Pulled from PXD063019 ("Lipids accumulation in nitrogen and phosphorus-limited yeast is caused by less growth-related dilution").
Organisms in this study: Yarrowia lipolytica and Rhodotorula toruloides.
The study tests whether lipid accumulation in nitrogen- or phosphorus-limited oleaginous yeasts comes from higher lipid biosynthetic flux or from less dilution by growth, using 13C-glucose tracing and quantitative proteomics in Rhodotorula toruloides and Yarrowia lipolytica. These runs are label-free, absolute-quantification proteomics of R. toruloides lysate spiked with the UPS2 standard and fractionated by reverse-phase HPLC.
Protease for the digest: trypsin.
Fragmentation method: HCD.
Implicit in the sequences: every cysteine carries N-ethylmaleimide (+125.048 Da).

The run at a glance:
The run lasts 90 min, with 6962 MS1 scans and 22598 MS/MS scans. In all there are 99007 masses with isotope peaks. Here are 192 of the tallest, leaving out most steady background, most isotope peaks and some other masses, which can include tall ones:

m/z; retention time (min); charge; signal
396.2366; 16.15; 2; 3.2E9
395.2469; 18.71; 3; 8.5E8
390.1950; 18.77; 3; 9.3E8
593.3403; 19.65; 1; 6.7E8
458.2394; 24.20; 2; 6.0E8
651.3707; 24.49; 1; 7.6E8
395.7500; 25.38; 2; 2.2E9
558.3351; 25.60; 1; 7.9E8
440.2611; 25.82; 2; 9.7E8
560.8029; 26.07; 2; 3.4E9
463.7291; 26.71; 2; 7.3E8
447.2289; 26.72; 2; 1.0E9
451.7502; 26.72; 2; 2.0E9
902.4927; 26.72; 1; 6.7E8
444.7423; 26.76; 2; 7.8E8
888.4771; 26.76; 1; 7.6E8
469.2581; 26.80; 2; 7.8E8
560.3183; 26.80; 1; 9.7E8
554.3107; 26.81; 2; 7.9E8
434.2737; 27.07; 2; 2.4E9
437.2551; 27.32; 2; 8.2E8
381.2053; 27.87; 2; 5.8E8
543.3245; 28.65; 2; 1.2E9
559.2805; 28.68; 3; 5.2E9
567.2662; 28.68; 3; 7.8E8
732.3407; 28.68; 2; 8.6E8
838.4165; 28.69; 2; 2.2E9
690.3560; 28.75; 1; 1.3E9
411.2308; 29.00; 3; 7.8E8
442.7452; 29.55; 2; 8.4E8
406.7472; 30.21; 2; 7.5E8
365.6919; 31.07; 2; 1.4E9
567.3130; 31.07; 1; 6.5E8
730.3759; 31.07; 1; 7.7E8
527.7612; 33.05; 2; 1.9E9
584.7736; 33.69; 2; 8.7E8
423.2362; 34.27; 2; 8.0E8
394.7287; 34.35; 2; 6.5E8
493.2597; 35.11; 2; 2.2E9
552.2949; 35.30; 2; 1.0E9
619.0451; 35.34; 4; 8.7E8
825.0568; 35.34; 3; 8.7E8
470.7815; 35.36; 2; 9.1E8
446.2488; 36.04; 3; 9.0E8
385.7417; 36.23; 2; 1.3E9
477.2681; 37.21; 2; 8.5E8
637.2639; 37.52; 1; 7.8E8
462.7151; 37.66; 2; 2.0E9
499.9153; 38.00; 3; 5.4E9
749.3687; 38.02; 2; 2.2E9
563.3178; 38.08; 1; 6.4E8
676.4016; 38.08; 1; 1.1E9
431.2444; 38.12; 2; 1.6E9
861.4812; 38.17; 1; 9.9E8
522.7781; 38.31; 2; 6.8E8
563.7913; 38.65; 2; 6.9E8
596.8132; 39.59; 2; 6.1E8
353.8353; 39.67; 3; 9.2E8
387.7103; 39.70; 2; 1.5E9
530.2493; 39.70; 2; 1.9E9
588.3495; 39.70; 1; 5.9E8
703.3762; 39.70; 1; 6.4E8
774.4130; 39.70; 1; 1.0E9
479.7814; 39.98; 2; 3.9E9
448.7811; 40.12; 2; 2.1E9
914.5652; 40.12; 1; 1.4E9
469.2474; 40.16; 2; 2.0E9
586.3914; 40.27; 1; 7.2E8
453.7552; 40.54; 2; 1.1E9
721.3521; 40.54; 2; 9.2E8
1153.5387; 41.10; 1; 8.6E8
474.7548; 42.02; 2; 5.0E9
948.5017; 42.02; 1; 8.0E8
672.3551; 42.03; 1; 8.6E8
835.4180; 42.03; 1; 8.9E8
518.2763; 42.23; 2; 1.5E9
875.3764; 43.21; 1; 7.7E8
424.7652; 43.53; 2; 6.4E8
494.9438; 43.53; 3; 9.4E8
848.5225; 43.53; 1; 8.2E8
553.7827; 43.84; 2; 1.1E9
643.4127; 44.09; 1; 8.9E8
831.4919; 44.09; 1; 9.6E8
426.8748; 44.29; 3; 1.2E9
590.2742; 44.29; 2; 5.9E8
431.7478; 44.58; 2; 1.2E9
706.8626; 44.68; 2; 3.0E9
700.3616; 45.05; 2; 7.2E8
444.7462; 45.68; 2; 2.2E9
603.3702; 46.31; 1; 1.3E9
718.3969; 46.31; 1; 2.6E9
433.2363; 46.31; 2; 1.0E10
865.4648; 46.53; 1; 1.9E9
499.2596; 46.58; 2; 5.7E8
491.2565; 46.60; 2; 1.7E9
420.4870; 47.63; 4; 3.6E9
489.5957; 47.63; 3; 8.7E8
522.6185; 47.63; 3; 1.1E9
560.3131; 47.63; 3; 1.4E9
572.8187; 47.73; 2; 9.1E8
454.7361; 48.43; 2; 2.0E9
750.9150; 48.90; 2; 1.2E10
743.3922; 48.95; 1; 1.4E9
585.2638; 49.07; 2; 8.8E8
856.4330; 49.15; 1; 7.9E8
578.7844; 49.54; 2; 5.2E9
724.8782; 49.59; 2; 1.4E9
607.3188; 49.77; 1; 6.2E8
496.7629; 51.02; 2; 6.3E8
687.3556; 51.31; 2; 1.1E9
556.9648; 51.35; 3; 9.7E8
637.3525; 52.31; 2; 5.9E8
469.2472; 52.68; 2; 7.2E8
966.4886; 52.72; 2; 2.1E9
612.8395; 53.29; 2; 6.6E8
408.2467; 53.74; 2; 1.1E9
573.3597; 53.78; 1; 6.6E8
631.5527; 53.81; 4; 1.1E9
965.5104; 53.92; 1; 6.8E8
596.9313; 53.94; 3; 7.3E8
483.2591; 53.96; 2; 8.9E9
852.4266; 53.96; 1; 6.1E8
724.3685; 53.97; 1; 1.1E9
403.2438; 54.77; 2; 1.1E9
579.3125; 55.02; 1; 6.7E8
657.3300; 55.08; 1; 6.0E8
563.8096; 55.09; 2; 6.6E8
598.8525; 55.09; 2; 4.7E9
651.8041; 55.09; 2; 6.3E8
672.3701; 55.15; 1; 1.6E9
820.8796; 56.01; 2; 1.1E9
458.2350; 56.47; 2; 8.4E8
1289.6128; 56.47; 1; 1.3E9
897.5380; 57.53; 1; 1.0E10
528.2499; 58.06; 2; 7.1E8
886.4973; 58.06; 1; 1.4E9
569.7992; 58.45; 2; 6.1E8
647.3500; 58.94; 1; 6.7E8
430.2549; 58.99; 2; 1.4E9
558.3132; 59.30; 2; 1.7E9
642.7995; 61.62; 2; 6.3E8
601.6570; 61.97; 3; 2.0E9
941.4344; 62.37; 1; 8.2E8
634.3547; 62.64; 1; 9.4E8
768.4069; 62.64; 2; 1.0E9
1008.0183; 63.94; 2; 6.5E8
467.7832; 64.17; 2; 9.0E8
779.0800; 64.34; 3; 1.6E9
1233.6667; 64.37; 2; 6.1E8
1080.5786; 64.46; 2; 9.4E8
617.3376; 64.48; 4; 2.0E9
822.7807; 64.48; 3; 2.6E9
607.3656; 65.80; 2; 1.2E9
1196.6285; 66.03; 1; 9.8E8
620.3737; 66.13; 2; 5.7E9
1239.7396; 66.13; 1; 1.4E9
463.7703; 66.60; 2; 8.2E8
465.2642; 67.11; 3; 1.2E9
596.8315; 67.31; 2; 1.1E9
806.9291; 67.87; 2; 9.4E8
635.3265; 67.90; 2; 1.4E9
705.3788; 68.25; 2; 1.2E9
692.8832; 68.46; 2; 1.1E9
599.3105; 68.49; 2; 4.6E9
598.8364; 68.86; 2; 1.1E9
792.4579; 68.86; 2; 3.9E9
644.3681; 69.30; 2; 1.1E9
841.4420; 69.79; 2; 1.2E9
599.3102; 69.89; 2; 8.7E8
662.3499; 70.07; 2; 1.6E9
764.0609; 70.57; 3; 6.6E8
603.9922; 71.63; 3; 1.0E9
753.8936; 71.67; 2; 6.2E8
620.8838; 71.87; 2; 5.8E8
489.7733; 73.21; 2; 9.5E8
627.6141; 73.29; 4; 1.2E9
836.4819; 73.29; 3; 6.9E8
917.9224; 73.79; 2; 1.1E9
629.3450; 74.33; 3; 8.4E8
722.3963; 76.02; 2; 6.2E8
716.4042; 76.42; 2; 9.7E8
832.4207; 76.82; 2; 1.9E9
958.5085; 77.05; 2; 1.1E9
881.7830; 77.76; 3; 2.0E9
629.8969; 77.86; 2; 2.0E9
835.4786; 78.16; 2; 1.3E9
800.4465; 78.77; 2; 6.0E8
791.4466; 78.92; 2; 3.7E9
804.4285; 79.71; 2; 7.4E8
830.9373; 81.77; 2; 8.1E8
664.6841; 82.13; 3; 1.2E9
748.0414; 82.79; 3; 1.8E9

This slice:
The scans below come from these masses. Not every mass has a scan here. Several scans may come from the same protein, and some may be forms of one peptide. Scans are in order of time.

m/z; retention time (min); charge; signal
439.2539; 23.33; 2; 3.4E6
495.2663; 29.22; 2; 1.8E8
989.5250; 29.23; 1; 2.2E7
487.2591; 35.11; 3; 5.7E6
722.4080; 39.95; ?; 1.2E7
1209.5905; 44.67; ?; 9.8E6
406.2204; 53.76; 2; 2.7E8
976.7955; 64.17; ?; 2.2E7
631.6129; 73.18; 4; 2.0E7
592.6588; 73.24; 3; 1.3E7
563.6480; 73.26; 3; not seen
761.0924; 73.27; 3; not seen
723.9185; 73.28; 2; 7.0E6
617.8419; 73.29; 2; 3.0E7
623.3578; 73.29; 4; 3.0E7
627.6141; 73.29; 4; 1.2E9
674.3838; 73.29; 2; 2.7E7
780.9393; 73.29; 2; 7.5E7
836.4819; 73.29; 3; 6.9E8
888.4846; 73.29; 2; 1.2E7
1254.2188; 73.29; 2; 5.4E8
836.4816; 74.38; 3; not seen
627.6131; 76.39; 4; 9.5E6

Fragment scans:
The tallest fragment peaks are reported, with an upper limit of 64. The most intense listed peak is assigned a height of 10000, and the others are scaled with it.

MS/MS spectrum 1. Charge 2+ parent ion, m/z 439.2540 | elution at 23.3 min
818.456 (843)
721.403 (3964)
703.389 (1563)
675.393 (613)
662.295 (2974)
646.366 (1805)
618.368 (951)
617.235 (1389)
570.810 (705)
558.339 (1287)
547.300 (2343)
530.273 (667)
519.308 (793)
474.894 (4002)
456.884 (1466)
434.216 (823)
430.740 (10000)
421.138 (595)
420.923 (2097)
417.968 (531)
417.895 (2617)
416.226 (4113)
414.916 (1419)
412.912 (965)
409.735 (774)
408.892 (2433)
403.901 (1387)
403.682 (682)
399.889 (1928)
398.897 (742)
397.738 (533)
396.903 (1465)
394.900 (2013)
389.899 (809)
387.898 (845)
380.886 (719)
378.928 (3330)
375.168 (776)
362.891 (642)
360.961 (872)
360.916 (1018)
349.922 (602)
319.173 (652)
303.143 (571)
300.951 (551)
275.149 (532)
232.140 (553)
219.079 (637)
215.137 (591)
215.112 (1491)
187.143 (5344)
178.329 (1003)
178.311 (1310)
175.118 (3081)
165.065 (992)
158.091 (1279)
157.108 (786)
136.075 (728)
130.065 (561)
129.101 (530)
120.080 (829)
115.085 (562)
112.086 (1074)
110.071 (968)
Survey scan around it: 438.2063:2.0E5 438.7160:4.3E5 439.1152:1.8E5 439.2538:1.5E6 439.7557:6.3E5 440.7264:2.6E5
Peak labels: {"175.12": "y1 +R", "232.14": "y2 +G", "558.34": "y5 +NIV", "721.40": "y6 +Y", "434.22": "b3 +RYN", "547.30": "b4 +I", "646.37": "b5 +V", "703.39": "b6 +G", "157.11": "y1-H2O", "158.09": "y1-NH3", "215.11": "y2-NH3", "303.14": "b2-NH3", "530.27": "b4-NH3", "519.31": "a4", "675.39": "a6", "430.74": "p-NH3^2", "112.09": "Imm-R-NH3", "136.08": "Imm-Y"}
Suggested sequence: RYNIVGR (confident)
Source protein: Cytochrome b5 heme-binding domain-containing protein (FGENESH: predicted gene_16.139, A0A0K3CRC4)

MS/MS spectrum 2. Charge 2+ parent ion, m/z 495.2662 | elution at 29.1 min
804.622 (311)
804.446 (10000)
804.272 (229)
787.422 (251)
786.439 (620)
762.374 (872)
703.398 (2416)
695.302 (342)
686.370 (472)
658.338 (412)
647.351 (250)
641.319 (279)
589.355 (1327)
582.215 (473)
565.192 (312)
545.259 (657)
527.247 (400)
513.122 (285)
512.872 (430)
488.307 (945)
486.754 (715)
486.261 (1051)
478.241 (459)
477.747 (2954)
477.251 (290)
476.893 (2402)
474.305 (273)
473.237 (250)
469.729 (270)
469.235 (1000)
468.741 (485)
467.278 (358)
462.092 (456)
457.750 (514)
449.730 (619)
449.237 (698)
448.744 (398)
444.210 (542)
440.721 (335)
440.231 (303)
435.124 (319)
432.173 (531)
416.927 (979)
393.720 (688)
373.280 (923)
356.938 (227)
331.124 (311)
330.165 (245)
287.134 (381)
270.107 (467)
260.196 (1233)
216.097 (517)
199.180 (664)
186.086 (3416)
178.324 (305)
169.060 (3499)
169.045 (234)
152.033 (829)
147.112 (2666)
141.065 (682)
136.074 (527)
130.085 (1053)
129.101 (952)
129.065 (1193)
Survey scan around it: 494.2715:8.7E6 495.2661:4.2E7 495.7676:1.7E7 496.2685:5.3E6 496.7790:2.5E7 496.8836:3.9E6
Peak labels: {"147.11": "y1 +K", "260.20": "y2 +I", "373.28": "y3 +L", "488.31": "y4 +D", "589.36": "y5 +T", "703.40": "y6 +N", "804.45": "y7 +T", "186.09": "b2 +GQ", "287.13": "b3 +T", "129.10": "y1-H2O", "130.09": "y1-NH3", "686.37": "y6-NH3", "786.44": "y7-H2O", "787.42": "y7-NH3", "393.72": "y7-H2O^2", "457.75": "y8-H2O^2", "169.06": "b2-NH3", "270.11": "b3-NH3", "486.26": "p-H2O^2", "486.75": "p-NH3^2", "216.10": "internal-TN", "330.17": "internal-TDL", "331.12": "internal-NTD", "432.17": "internal-TNTD", "444.21": "internal-NTDL"}
Suggested sequence: GQTNTDLIK (confident)
Source protein: Voltage-gated potassium channel beta-2 subunit (Rt10032_c08g3599, A0A511KGV8)

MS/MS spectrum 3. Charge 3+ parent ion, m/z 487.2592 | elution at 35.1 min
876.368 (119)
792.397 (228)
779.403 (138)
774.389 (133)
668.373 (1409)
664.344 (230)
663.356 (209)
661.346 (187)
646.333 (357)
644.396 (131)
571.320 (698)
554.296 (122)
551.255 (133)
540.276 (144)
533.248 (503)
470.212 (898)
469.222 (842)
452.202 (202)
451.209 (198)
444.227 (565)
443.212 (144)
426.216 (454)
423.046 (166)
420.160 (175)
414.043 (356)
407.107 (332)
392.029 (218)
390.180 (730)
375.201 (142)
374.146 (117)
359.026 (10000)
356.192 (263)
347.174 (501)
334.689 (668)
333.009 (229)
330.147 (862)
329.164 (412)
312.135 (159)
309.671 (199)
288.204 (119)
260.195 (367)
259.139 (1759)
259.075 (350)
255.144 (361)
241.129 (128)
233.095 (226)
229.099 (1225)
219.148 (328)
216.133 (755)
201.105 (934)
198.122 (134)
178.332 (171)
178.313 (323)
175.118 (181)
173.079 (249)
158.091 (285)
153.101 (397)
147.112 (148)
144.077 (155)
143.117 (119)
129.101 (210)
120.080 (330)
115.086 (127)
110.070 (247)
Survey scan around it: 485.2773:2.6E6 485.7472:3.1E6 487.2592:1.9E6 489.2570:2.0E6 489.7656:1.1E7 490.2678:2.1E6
Peak labels: {"147.11": "y1 +K", "375.20": "y3 +NN", "571.32": "y5 +PV", "668.37": "y6 +P", "334.69": "y6^2", "551.26": "b5", "664.34": "b6 +L", "792.40": "b7 +Q", "129.10": "y1-H2O", "554.30": "y5-NH3", "779.40": "y7-NH3", "420.16": "b4-H2O", "533.25": "b5-H2O", "646.33": "b6-H2O", "774.39": "b7-H2O", "110.07": "Imm-H"}
Suggested sequence: ENGHLLQPPVNNK (probable)
Source protein: 3-hydroxyanthranilate 3,4-dioxygenase (FGENESH: predicted gene_1.208, A0A0K3C6S6)

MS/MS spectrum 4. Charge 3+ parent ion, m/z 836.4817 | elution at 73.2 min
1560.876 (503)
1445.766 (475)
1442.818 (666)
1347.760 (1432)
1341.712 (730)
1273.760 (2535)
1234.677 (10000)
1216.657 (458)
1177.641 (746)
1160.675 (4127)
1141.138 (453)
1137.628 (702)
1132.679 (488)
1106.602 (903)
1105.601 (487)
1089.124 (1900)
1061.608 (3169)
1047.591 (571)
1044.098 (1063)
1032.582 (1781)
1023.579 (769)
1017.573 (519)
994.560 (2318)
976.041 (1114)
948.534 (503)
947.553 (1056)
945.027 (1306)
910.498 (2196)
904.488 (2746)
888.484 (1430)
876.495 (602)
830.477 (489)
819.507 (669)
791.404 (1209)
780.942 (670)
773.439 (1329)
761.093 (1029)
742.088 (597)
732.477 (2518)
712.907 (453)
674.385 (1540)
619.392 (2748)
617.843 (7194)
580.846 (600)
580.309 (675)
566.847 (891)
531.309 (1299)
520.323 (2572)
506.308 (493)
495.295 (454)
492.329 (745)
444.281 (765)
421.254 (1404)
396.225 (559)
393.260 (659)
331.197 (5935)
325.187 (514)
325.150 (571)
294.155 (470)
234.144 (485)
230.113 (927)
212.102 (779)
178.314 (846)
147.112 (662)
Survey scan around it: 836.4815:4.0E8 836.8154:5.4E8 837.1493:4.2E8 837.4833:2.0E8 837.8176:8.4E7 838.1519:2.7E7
Peak labels: {"147.11": "y1 +K", "234.14": "y2 +S", "331.20": "y3 +P", "444.28": "y4 +L", "773.44": "y7 +SEL", "910.50": "y8 +H", "1023.58": "y9 +I", "1137.63": "y10 +N", "1234.68": "y11 +P", "617.84": "y11^2", "1347.76": "y12 +L", "674.39": "y12^2", "1560.88": "y15 +GGV", "780.94": "y15^2", "888.48": "y17^2 +SQ", "945.03": "y18^2 +I", "994.56": "y19^2 +V", "1044.10": "y20^2 +V", "742.09": "y21^3 +H", "1141.14": "y22^2 +G", "761.09": "y22^3", "421.25": "b4", "520.32": "b5 +V", "619.39": "b6 +V", "732.48": "b7 +I", "819.51": "b8 +S", "1061.61": "b11 +QGG", "531.31": "b11^2", "1160.68": "b12 +V", "580.85": "b12^2", "1273.76": "b13 +L", "976.04": "b19^2", "1032.58": "b20^2 +L", "1089.12": "b21^2 +L", "1216.66": "y11-H2O", "393.26": "a4", "492.33": "a5", "1132.68": "a12", "830.48": "p-H2O^3", "212.10": "internal-PN", "294.16": "internal-GHV", "325.19": "internal-LPN"}
Suggested sequence: LLGHVVISQGGVLPNIHSELLPSK (confident)
Source protein: Histone H2A (RHTO0S_13e00122g, A0A061B9S1)

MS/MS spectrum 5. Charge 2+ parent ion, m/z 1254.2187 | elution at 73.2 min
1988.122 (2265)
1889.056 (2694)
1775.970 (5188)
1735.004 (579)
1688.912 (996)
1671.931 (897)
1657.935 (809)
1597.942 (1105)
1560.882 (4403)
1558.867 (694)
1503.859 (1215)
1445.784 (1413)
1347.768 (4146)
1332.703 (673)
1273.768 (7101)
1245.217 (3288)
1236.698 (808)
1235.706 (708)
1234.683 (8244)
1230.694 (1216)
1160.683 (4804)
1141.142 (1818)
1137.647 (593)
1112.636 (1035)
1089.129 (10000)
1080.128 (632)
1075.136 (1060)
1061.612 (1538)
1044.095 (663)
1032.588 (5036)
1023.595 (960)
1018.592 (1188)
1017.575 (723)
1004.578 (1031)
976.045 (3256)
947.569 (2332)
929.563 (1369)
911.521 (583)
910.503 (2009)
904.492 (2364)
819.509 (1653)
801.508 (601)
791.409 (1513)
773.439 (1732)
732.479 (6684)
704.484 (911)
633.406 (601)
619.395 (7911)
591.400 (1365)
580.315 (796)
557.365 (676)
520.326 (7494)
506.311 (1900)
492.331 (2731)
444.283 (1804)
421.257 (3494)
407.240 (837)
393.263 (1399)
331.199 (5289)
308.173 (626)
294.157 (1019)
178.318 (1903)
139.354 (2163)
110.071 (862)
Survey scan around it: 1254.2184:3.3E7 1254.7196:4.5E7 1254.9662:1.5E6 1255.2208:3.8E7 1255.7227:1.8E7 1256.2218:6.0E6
Same neutral mass as scan 4, in a different charge state and at about the same time. Shared peaks include that scan's y7, y8, y9, y11, y12, y15, y20^2 and y22^2.
Peak labels: {"331.20": "y3 +PSK", "444.28": "y4 +L", "557.37": "y5 +L", "773.44": "y7 +SE", "910.50": "y8 +H", "1023.60": "y9 +I", "1234.68": "y11 +PN", "1347.77": "y12 +L", "1503.86": "y14 +GV", "1560.88": "y15 +G", "1775.97": "y17 +SQ", "1889.06": "y18 +I", "1988.12": "y19 +V", "1044.10": "y20^2 +V", "1112.64": "y21^2 +H", "1141.14": "y22^2 +G", "421.26": "b4", "520.33": "b5 +V", "619.40": "b6 +V", "732.48": "b7 +I", "819.51": "b8 +S", "947.57": "b9 +Q", "1061.61": "b11 +GG", "1160.68": "b12 +V", "1273.77": "b13 +L", "1597.94": "b16 +PNI", "1735.00": "b17 +H", "911.52": "b18^2 +S", "976.05": "b19^2 +E", "1032.59": "b20^2 +L", "1089.13": "b21^2 +L", "801.51": "b8-H2O", "929.56": "b9-H2O", "1080.13": "b21-H2O^2", "393.26": "a4", "492.33": "a5", "591.40": "a6", "704.48": "a7", "1245.22": "p-H2O^2", "294.16": "internal-GHV", "308.17": "internal-LGH", "407.24": "internal-LGHV", "110.07": "Imm-H"}
Suggested sequence: LLGHVVISQGGVLPNIHSELLPSK (confident)
Source protein: Histone H2A (RHTO0S_13e00122g, A0A061B9S1)

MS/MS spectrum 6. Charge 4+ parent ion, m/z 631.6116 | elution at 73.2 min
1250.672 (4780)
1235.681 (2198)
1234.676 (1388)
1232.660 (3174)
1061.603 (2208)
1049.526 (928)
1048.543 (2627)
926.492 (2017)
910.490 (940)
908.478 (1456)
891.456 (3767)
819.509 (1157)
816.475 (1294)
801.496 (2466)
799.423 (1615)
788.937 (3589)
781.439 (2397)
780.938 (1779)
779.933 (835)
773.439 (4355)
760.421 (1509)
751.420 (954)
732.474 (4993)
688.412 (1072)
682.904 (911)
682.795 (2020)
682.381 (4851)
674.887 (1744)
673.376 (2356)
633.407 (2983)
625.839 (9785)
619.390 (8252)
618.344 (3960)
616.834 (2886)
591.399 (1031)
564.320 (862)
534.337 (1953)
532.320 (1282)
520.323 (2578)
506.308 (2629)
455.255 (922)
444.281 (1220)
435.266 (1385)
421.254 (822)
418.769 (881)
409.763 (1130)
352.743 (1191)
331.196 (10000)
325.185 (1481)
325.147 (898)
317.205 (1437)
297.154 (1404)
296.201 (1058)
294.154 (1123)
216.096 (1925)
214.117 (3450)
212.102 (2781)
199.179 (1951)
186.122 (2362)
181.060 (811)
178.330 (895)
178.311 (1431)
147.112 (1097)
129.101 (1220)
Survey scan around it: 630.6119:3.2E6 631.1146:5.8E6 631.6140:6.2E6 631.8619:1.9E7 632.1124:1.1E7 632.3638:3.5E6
Relative to scan 4, this peptide measures about 15.99 Da heavier. The peaks in common include that scan's b6, b7, b8, b11, y1, y3, y4 and y7. Moved by the same mass, divided by the ion's charge: scan 4's y8 to 926.49, y11 to 1250.67, y11^2 to 625.84, y12^2 to 682.38, y15^2 to 788.94.
Peak labels: {"147.11": "y1 +K", "331.20": "y3 +PS", "444.28": "y4 +L", "773.44": "y7 +SEL", "926.49": "y8 +H[+15.9949]", "1250.67": "y11 +PNI", "625.84": "y11^2", "682.38": "y12^2 +L", "455.26": "y12^3", "760.42": "y14^2 +GV", "788.94": "y15^2 +G", "421.25": "b4", "520.32": "b5 +V", "619.39": "b6 +V", "732.47": "b7 +I", "819.51": "b8 +S", "1061.60": "b11 +QGG", "129.10": "y1-H2O", "908.48": "y8-H2O", "1232.66": "y11-H2O", "616.83": "y11-H2O^2", "673.38": "y12-H2O^2", "751.42": "y14-H2O^2", "779.93": "y15-H2O^2", "801.50": "b8-H2O", "199.18": "a2", "591.40": "a6", "212.10": "internal-PN", "214.12": "internal-GGV", "216.10": "internal-SQ", "294.15": "internal-GHV", "325.19": "internal-LPN"}
Suggested sequence: LLGHVVISQGGVLPNIH[+15.9949]SELLPSK (likely)
Source protein: Histone H2A (RHTO0S_13e00122g, A0A061B9S1), if the peptide is right

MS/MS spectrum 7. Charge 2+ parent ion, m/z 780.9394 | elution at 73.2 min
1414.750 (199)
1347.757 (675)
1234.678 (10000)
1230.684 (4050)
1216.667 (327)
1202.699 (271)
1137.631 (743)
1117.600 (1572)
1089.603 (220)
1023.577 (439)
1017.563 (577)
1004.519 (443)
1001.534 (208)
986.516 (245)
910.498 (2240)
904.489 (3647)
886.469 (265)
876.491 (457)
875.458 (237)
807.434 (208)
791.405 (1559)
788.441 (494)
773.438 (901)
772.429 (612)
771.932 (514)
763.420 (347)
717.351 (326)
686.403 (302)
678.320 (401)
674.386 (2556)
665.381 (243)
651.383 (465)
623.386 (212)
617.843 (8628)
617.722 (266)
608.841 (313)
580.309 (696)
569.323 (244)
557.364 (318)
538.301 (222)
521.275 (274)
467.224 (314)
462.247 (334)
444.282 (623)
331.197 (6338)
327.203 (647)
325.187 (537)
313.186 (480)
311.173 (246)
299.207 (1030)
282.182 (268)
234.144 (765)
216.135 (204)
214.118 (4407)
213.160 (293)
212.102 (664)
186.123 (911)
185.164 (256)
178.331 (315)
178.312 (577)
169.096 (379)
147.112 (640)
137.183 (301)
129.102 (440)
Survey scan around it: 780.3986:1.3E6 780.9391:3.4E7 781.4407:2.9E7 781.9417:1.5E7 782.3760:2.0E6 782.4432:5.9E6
Relative to scan 5, the neutral mass is about 946.56 Da lighter. The two peak together, so the shorter may have broken off the longer in the ion source. The peaks in common include that scan's y3, y4, y5, y7, y8, y9, y11 and y12. Moved by the same mass: that scan's b12 to 214.12 (b3 here), b13 to 327.20 (b4 here), b16 to 651.38 (b7 here), b17 to 788.44 (b8 here).
Peak labels: {"147.11": "y1 +K", "234.14": "y2 +S", "331.20": "y3 +P", "444.28": "y4 +L", "557.36": "y5 +L", "686.40": "y6 +E", "773.44": "y7 +S", "910.50": "y8 +H", "1023.58": "y9 +I", "1137.63": "y10 +N", "569.32": "y10^2", "1234.68": "y11 +P", "617.84": "y11^2", "1347.76": "y12 +L", "674.39": "y12^2", "214.12": "b3 +GGV", "327.20": "b4 +L", "538.30": "b6 +PN", "651.38": "b7 +I", "788.44": "b8 +H", "1004.52": "b10 +SE", "1117.60": "b11 +L", "1230.68": "b12 +L", "1414.75": "b14 +PS", "129.10": "y1-H2O", "216.14": "y2-H2O", "313.19": "y3-H2O", "1216.67": "y11-H2O", "608.84": "y11-H2O^2", "665.38": "y12-H2O^2", "521.28": "b6-NH3", "986.52": "b10-H2O", "186.12": "a3", "299.21": "a4", "623.39": "a7", "1089.60": "a11", "771.93": "p-H2O^2", "772.43": "p-NH3^2", "185.16": "internal-VL-CO", "212.10": "internal-PN", "213.16": "internal-VL", "325.19": "internal-LPN", "462.25": "internal-PNIH", "467.22": "internal-IHSE", "678.32": "internal-PNIHSE"}
Suggested sequence: GGVLPNIHSELLPSK (confident)
Source protein: Histone H2A (RHTO0S_13e00122g, A0A061B9S1)

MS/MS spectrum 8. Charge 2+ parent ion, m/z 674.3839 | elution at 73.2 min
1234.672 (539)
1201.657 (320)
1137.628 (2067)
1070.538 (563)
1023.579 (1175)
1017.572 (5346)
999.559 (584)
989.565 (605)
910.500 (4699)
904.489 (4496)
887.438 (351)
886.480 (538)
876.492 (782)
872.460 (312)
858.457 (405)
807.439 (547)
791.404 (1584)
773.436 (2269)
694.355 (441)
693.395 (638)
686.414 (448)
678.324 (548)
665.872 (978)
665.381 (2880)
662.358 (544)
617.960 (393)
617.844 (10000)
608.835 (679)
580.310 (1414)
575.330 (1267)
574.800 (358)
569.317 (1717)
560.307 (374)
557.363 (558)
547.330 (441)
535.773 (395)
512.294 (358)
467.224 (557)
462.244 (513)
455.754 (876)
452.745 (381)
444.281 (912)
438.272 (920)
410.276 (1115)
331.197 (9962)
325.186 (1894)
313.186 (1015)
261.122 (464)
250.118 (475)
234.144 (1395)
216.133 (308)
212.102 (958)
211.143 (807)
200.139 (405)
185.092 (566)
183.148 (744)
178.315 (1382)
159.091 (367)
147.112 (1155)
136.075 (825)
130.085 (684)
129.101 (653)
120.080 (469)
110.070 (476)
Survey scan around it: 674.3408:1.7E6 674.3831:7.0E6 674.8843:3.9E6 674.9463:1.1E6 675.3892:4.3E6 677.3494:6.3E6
Compared with scan 7, the neutral mass is about 213.11 Da lighter. The two peak together, so the shorter may have broken off the longer in the ion source. Shared peaks include scan 7's y6, y7, y8, y9, y10, y10^2, y11 and y11^2. Moved by the same mass: that scan's b6 to 325.19 (b3 here), b7 to 438.27 (b4 here), b8 to 575.33 (b5 here), b10 to 791.40 (b7 here), b11 to 904.49 (b8 here).
Peak labels: {"147.11": "y1 +K", "234.14": "y2 +S", "331.20": "y3 +P", "444.28": "y4 +L", "557.36": "y5 +L", "686.41": "y6 +E", "773.44": "y7 +S", "910.50": "y8 +H", "455.75": "y8^2", "1023.58": "y9 +I", "512.29": "y9^2", "1137.63": "y10 +N", "569.32": "y10^2", "1234.67": "y11 +P", "617.84": "y11^2", "211.14": "b2 +LP", "325.19": "b3 +N", "438.27": "b4 +I", "575.33": "b5 +H", "662.36": "b6 +S", "791.40": "b7 +E", "904.49": "b8 +L", "452.75": "b8^2", "1017.57": "b9 +L", "1201.66": "b11 +PS", "129.10": "y1-H2O", "130.09": "y1-NH3", "216.13": "y2-H2O", "313.19": "y3-H2O", "560.31": "y10-H2O^2", "608.84": "y11-H2O^2", "886.48": "b8-H2O", "999.56": "b9-H2O", "183.15": "a2", "410.28": "a4", "876.49": "a8", "665.38": "p-H2O^2", "665.87": "p-NH3^2", "185.09": "internal-PS", "212.10": "internal-PN", "462.24": "internal-PNIH", "467.22": "internal-IHSE", "678.32": "internal-PNIHSE", "110.07": "Imm-H"}
Suggested sequence: LPNIHSELLPSK (confident)
Source protein: Histone H2A (RHTO0S_13e00122g, A0A061B9S1)

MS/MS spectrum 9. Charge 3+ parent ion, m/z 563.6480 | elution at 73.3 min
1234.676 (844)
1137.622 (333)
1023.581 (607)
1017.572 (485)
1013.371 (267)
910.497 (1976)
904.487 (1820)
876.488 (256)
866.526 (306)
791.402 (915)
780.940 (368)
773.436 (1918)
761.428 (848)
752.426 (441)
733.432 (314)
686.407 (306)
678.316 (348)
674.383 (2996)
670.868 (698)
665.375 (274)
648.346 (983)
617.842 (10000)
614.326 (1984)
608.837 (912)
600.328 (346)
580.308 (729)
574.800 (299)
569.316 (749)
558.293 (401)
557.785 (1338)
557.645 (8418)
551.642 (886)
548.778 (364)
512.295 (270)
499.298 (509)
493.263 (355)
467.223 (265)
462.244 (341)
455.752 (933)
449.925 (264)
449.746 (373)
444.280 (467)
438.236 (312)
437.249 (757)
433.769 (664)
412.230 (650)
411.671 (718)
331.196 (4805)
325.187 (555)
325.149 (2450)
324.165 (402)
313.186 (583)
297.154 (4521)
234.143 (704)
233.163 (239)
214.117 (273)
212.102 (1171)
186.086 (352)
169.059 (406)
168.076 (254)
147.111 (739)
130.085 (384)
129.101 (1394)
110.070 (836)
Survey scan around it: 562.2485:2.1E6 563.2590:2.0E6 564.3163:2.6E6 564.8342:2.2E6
Relative to scan 7, this peptide measures about 128.06 Da heavier. Recurring here: that scan's y7, y8, y9, y10, y10^2, y11, y11^2 and y12^2.
Peak labels: {"147.11": "y1 +K", "234.14": "y2 +S", "331.20": "y3 +P", "444.28": "y4 +L", "686.41": "y6 +EL", "773.44": "y7 +S", "910.50": "y8 +H", "455.75": "y8^2", "1023.58": "y9 +I", "512.30": "y9^2", "1137.62": "y10 +N", "569.32": "y10^2", "1234.68": "y11 +P", "617.84": "y11^2", "674.38": "y12^2 +L", "752.43": "y14^2 +GV", "780.94": "y15^2 +G", "186.09": "b2 +QG", "129.10": "y1-H2O", "130.09": "y1-NH3", "313.19": "y3-H2O", "608.84": "y11-H2O^2", "665.38": "y12-H2O^2", "168.08": "b2-H2O", "169.06": "b2-NH3", "324.17": "b4-H2O", "325.15": "b4-NH3", "437.25": "b5-H2O", "438.24": "b5-NH3", "648.35": "b7-H2O", "761.43": "b8-H2O", "449.75": "b9-H2O^2", "493.26": "b10-H2O^2", "557.79": "b11-H2O^2", "614.33": "b12-H2O^2", "670.87": "b13-H2O^2", "557.65": "p-H2O^3", "212.10": "internal-PN", "214.12": "internal-GGV", "325.19": "internal-LPN", "462.24": "internal-PNIH", "467.22": "internal-IHSE", "678.32": "internal-PNIHSE", "110.07": "Imm-H"}
Suggested sequence: QGGVLPNIHSELLPSK (confident)
Source protein: Histone H2A (RHTO0S_13e00122g, A0A061B9S1)

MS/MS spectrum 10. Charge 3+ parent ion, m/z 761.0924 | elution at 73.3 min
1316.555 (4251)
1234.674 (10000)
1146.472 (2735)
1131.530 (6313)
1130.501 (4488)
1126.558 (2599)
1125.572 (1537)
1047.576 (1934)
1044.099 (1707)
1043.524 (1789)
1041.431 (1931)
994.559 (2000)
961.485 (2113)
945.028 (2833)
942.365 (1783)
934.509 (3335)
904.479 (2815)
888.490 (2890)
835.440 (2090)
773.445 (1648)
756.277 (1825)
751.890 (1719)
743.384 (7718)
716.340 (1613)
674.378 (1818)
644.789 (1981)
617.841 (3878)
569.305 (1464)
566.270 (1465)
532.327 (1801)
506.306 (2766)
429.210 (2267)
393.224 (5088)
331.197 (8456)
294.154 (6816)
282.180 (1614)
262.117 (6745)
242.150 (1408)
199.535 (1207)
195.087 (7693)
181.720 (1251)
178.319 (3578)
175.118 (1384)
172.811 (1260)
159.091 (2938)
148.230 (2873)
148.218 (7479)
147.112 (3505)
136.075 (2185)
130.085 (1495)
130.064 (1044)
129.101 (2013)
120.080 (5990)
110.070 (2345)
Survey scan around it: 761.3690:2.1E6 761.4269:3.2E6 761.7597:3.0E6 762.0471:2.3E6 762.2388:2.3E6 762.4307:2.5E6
Relative to scan 5, the neutral mass is about 226.17 Da lighter. The peaks in common include that scan's y3, y7, y11 and y20^2. Shifted by that mass: that scan's b4 to 195.09 (b2 here), b5 to 294.15 (b3 here), b6 to 393.22 (b4 here), b7 to 506.31 (b5 here), b11 to 835.44 (b9 here).
Peak labels: {"147.11": "y1 +K", "331.20": "y3 +PS", "773.45": "y7", "1234.67": "y11", "617.84": "y11^2", "674.38": "y12^2 +L", "888.49": "y17^2", "945.03": "y18^2 +I", "994.56": "y19^2 +V", "1044.10": "y20^2 +V", "195.09": "b2 +GH", "294.15": "b3 +V", "393.22": "b4 +V", "506.31": "b5 +I", "835.44": "b9", "934.51": "b10 +V", "129.10": "y1-H2O", "130.09": "y1-NH3", "110.07": "Imm-H"}
Suggested sequence: GHVVISQGGVLPNIHSELLPSK (confident)
Source protein: Histone H2A (RHTO0S_13e00122g, A0A061B9S1)

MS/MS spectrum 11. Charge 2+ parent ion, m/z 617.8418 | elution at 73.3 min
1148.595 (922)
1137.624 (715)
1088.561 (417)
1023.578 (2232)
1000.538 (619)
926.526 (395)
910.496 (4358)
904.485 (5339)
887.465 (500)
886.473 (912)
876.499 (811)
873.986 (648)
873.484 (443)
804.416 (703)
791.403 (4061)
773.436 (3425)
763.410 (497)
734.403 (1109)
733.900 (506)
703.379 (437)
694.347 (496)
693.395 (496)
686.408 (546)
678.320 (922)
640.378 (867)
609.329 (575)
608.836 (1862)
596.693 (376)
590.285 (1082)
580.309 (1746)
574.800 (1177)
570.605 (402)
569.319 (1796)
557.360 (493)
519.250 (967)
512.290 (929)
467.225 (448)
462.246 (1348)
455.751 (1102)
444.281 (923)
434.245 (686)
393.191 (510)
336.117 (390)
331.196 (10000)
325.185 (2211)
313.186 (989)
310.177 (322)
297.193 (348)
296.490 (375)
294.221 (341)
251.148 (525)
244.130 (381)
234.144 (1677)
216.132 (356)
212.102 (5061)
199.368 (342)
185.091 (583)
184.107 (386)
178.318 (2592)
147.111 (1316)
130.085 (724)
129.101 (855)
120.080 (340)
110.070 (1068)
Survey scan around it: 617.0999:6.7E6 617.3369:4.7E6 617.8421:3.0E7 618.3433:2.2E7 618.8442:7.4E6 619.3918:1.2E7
Against scan 8, the neutral mass is about 113.08 Da lighter. The two peak together, so the shorter may have broken off the longer in the ion source. The peaks in common include scan 8's y6, y7, y8, y8^2, y9, y9^2, y10 and y10^2. Shifted by that mass: that scan's b3 to 212.10 (b2 here), b4 to 325.19 (b3 here), b5 to 462.25 (b4 here), b7 to 678.32 (b6 here), b8 to 791.40 (b7 here).
Peak labels: {"147.11": "y1 +K", "234.14": "y2 +S", "331.20": "y3 +P", "444.28": "y4 +L", "557.36": "y5 +L", "686.41": "y6 +E", "773.44": "y7 +S", "910.50": "y8 +H", "455.75": "y8^2", "1023.58": "y9 +I", "512.29": "y9^2", "1137.62": "y10 +N", "569.32": "y10^2", "212.10": "b2 +PN", "325.19": "b3 +I", "462.25": "b4 +H", "678.32": "b6 +SE", "791.40": "b7 +L", "904.49": "b8 +L", "1088.56": "b10 +PS", "129.10": "y1-H2O", "130.09": "y1-NH3", "216.13": "y2-H2O", "313.19": "y3-H2O", "886.47": "b8-H2O", "887.47": "b8-NH3", "184.11": "a2", "297.19": "a3", "763.41": "a7", "608.84": "p-H2O^2", "609.33": "p-NH3^2", "185.09": "internal-PS", "251.15": "internal-IH", "467.23": "internal-IHSE", "110.07": "Imm-H"}
Suggested sequence: PNIHSELLPSK (confident)
Source protein: Histone H2A (RHTO0S_13e00122g, A0A061B9S1)

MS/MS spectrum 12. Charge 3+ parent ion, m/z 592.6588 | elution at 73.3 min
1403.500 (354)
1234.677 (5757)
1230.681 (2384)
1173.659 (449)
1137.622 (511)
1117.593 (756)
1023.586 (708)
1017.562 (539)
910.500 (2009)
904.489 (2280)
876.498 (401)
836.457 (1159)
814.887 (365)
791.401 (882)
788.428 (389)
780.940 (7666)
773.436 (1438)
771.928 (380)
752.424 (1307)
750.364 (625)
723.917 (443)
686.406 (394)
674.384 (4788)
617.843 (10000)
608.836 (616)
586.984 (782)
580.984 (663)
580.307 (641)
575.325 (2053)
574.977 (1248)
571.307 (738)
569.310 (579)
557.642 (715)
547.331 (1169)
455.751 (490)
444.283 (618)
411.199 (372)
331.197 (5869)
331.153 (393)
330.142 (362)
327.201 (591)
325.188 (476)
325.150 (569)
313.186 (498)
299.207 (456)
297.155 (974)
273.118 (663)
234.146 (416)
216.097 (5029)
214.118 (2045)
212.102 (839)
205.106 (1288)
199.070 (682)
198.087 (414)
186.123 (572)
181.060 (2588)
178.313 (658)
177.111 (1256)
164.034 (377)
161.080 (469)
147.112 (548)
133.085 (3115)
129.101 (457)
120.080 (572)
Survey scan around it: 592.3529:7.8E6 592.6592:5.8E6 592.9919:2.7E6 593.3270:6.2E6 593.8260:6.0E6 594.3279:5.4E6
Against scan 9, this peptide measures about 87.03 Da heavier. The peaks in common include scan 9's y9, y10, y10^2, y11, y11^2, y12^2, y14^2 and y15^2. Shifted by that mass: scan 9's b2 to 273.12 (b3 here).
Peak labels: {"147.11": "y1 +K", "234.15": "y2 +S", "331.20": "y3 +P", "444.28": "y4 +L", "686.41": "y6 +EL", "773.44": "y7 +S", "910.50": "y8 +H", "455.75": "y8^2", "1023.59": "y9 +I", "1137.62": "y10 +N", "569.31": "y10^2", "1234.68": "y11 +P", "617.84": "y11^2", "674.38": "y12^2 +L", "723.92": "y13^2 +V", "752.42": "y14^2 +G", "780.94": "y15^2 +G", "216.10": "b2 +SQ", "273.12": "b3 +G", "330.14": "b4 +G", "771.93": "b15^2", "129.10": "y1-H2O", "313.19": "y3-H2O", "608.84": "y11-H2O^2", "836.46": "y16-NH3^2", "198.09": "b2-H2O", "199.07": "b2-NH3", "411.20": "b5-H2O", "586.98": "p-NH3^3", "212.10": "internal-PN", "214.12": "internal-GGV", "325.19": "internal-LPN", "327.20": "internal-GGVL"}
Suggested sequence: SQGGVLPNIHSELLPSK (confident)
Source protein: Histone H2A (RHTO0S_13e00122g, A0A061B9S1)

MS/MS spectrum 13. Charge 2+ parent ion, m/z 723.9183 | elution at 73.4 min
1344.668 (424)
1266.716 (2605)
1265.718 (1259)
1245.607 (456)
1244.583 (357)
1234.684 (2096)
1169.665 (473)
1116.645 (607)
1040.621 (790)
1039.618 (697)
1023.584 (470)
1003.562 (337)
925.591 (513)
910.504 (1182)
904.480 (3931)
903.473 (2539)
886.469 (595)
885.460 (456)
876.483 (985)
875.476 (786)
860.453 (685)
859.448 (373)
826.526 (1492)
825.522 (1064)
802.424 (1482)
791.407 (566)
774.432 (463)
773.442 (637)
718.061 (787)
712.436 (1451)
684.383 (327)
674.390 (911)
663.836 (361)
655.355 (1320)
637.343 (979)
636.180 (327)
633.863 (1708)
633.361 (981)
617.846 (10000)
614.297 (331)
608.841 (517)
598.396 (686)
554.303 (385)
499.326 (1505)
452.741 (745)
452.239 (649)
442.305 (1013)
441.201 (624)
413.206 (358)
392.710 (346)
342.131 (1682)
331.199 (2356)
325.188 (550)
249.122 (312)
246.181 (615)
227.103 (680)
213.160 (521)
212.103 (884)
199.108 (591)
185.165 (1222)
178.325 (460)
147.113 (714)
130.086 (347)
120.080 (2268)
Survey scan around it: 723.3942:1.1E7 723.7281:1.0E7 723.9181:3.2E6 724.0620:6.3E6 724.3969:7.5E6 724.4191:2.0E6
Against scan 8, this peptide measures about 99.07 Da heavier. The two peak together, so the shorter may have broken off the longer in the ion source. Recurring here: scan 8's y1, y3, y7, y8, y9, y11 and y11^2. Shifted by that mass: that scan's b8 to 1003.56 (b9 here), b9 to 1116.65 (b10 here).
Peak labels: {"147.11": "y1 +K", "331.20": "y3 +PS", "773.44": "y7", "910.50": "y8 +H", "1023.58": "y9 +I", "1234.68": "y11 +PN", "617.85": "y11^2", "213.16": "b2 +VL", "1003.56": "b9", "1116.65": "b10 +L", "130.09": "y1-NH3", "608.84": "y11-H2O^2", "185.17": "a2", "325.19": "internal-LPN"}
Suggested sequence: VLPNIHSELLPSK (confident)
Source protein: Histone H2A (RHTO0S_13e00122g, A0A061B9S1)

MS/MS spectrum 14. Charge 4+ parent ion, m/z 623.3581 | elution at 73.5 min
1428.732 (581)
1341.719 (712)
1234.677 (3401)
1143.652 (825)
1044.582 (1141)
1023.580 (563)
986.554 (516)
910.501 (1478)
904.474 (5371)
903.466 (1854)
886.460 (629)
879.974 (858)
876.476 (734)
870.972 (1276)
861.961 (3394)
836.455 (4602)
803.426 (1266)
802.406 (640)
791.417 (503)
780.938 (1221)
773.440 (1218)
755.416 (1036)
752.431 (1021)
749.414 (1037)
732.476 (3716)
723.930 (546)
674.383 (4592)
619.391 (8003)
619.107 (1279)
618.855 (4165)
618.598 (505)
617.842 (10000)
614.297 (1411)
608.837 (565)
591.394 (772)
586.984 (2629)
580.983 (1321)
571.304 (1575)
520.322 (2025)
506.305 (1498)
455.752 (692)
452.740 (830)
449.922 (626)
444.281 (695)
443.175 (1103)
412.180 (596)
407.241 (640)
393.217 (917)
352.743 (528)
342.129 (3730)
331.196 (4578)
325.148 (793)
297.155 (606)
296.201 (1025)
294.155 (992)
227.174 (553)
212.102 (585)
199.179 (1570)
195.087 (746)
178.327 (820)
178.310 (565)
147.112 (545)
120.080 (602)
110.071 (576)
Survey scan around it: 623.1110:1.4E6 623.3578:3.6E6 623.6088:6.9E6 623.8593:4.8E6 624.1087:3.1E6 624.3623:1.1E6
Against scan 5, this peptide measures about 17.02 Da lighter. Recurring here: scan 5's b6, b7, y3, y4, y7, y8, y9 and y11. Shifted by that mass: that scan's b11 to 1044.58, b12 to 1143.65.
Peak labels: {"147.11": "y1 +K", "331.20": "y3 +PS", "444.28": "y4 +L", "773.44": "y7 +SEL", "910.50": "y8 +H", "455.75": "y8^2", "1023.58": "y9 +I", "1234.68": "y11 +PN", "617.84": "y11^2", "674.38": "y12^2 +L", "449.92": "y12^3", "752.43": "y14^2 +GV", "780.94": "y15^2 +G", "836.46": "y16^2 +Q[-17.0265]", "879.97": "y17^2 +S", "586.98": "y17^3", "755.42": "y22^3", "227.17": "b2 +LL", "520.32": "b5 +GHV", "619.39": "b6 +V", "732.48": "b7 +I", "1044.58": "b11", "1143.65": "b12 +V", "608.84": "y11-H2O^2", "870.97": "y17-H2O^2", "199.18": "a2", "591.39": "a6", "618.86": "p-H2O^4", "195.09": "internal-GH", "212.10": "internal-PN", "294.16": "internal-GHV", "325.15": "internal-Q[-17.0265]GGV", "407.24": "internal-LGHV", "110.07": "Imm-H", "619.11": "p-H2O^4 iso1"}
Suggested sequence: LLGHVVISQ[-17.0265]GGVLPNIHSELLPSK (likely)
Source protein: Histone H2A (RHTO0S_13e00122g, A0A061B9S1), if the peptide is right

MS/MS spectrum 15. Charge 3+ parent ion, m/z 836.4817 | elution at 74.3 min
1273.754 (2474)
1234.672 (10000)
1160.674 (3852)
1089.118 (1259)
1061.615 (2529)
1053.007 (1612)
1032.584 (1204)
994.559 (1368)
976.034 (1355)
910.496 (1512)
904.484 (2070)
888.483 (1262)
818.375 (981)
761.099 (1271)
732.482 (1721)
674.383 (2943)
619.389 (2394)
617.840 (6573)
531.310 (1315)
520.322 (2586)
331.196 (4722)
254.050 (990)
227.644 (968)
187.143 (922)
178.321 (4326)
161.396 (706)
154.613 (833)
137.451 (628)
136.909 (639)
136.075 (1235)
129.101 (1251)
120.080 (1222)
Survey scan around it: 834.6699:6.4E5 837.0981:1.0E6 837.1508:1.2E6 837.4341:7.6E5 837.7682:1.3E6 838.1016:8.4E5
The same precursor as scan 4. Shared peaks include that scan's b21^2, y3, y8, y11, y11^2, y12^2, y17^2 and y19^2.
Peak labels: {"331.20": "y3 +PSK", "910.50": "y8", "1234.67": "y11 +PNI", "617.84": "y11^2", "674.38": "y12^2 +L", "888.48": "y17^2", "994.56": "y19^2 +VI", "520.32": "b5", "619.39": "b6 +V", "732.48": "b7 +I", "1061.62": "b11", "531.31": "b11^2", "1160.67": "b12 +V", "1273.75": "b13 +L", "976.03": "b19^2", "1032.58": "b20^2 +L", "1089.12": "b21^2 +L", "129.10": "y1-H2O"}
Suggested sequence: LLGHVVISQGGVLPNIHSELLPSK (probable)
Source protein: Histone H2A (RHTO0S_13e00122g, A0A061B9S1)

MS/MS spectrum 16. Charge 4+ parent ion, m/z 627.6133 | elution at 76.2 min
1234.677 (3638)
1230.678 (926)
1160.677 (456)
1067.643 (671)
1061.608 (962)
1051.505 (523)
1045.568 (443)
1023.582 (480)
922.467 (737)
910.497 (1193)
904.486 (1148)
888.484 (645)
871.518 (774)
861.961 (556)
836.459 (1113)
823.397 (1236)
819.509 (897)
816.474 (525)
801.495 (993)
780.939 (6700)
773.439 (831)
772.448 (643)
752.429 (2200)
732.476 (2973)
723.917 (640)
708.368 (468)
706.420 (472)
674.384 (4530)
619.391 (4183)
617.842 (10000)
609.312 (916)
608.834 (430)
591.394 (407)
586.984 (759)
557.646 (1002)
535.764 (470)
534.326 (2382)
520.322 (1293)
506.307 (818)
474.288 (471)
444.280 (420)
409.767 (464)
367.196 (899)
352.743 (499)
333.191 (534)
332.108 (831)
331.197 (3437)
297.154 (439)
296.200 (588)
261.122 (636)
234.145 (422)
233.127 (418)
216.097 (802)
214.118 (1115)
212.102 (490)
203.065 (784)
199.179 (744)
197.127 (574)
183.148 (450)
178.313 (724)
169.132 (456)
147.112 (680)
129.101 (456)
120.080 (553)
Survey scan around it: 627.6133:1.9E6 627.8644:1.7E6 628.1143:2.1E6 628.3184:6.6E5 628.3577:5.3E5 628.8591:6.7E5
The same neutral mass as scan 4, at another charge, but 3 min later. The peaks in common include that scan's y7, y8, y9, y11, y11^2, y12^2, y15^2 and y17^2.
Peak labels: {"147.11": "y1 +K", "234.15": "y2 +S", "331.20": "y3 +P", "444.28": "y4 +L", "773.44": "y7 +SEL", "910.50": "y8 +H", "1023.58": "y9 +I", "1234.68": "y11 +PN", "617.84": "y11^2", "674.38": "y12^2 +L", "723.92": "y13^2 +V", "752.43": "y14^2 +G", "780.94": "y15^2 +G", "888.48": "y17^2 +SQ", "520.32": "b5", "619.39": "b6 +V", "732.48": "b7 +I", "819.51": "b8 +S", "474.29": "b9^2 +Q", "1061.61": "b11 +GG", "1160.68": "b12 +V", "129.10": "y1-H2O", "608.83": "y11-H2O^2", "836.46": "y16-NH3^2", "801.50": "b8-H2O", "199.18": "a2", "591.39": "a6", "212.10": "internal-PN", "214.12": "internal-GGV", "216.10": "internal-SQ"}
Suggested sequence: LLGHVVISQGGVLPNIHSELLPSK (confident)
Source protein: Histone H2A (RHTO0S_13e00122g, A0A061B9S1)

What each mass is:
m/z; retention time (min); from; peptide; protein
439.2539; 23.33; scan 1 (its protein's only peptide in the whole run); RYNIVGR; Cytochrome b5 heme-binding domain-containing protein (A0A0K3CRC4) (rests on one peptide)
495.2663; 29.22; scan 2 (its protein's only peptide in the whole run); GQTNTDLIK; Voltage-gated potassium channel beta-2 subunit (A0A511KGV8) (rests on one peptide)
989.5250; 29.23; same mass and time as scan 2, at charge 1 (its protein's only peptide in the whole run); GQTNTDLIK; Voltage-gated potassium channel beta-2 subunit (A0A511KGV8) (rests on one peptide)
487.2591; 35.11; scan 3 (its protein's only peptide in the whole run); ENGHLLQPPVNNK; 3-hydroxyanthranilate 3,4-dioxygenase (A0A0K3C6S6) (rests on one peptide)
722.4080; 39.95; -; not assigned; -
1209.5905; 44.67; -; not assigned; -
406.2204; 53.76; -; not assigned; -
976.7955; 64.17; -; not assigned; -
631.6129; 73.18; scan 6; LLGHVVISQGGVLPNIH[+15.9949]SELLPSK (uncertain); Histone H2A (A0A061B9S1), if the peptide is right
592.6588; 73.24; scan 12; SQGGVLPNIHSELLPSK; Histone H2A (A0A061B9S1)
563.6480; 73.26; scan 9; QGGVLPNIHSELLPSK; Histone H2A (A0A061B9S1)
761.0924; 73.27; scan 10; GHVVISQGGVLPNIHSELLPSK; Histone H2A (A0A061B9S1)
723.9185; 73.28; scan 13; VLPNIHSELLPSK; Histone H2A (A0A061B9S1)
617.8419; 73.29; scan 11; PNIHSELLPSK; Histone H2A (A0A061B9S1)
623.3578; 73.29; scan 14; LLGHVVISQ[-17.0265]GGVLPNIHSELLPSK (uncertain); Histone H2A (A0A061B9S1), if the peptide is right
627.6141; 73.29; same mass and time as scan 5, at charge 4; LLGHVVISQGGVLPNIHSELLPSK; Histone H2A (A0A061B9S1)
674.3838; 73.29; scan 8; LPNIHSELLPSK; Histone H2A (A0A061B9S1)
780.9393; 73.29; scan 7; GGVLPNIHSELLPSK; Histone H2A (A0A061B9S1)
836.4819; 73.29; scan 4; LLGHVVISQGGVLPNIHSELLPSK; Histone H2A (A0A061B9S1)
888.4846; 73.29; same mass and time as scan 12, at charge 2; SQGGVLPNIHSELLPSK; Histone H2A (A0A061B9S1)
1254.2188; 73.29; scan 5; LLGHVVISQGGVLPNIHSELLPSK; Histone H2A (A0A061B9S1)
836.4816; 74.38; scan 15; LLGHVVISQGGVLPNIHSELLPSK; Histone H2A (A0A061B9S1)
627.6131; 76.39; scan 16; LLGHVVISQGGVLPNIHSELLPSK; Histone H2A (A0A061B9S1)

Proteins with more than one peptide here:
- Scans 4, 5, 7, 8, 9, 10, 11, 12, 13, 15 and 16: 8 peptides of Histone H2A (RHTO0S_13e00122g, A0A061B9S1). These scans cover residues 101-124 of its 137 residues. Scans 6 and 14 may belong here too.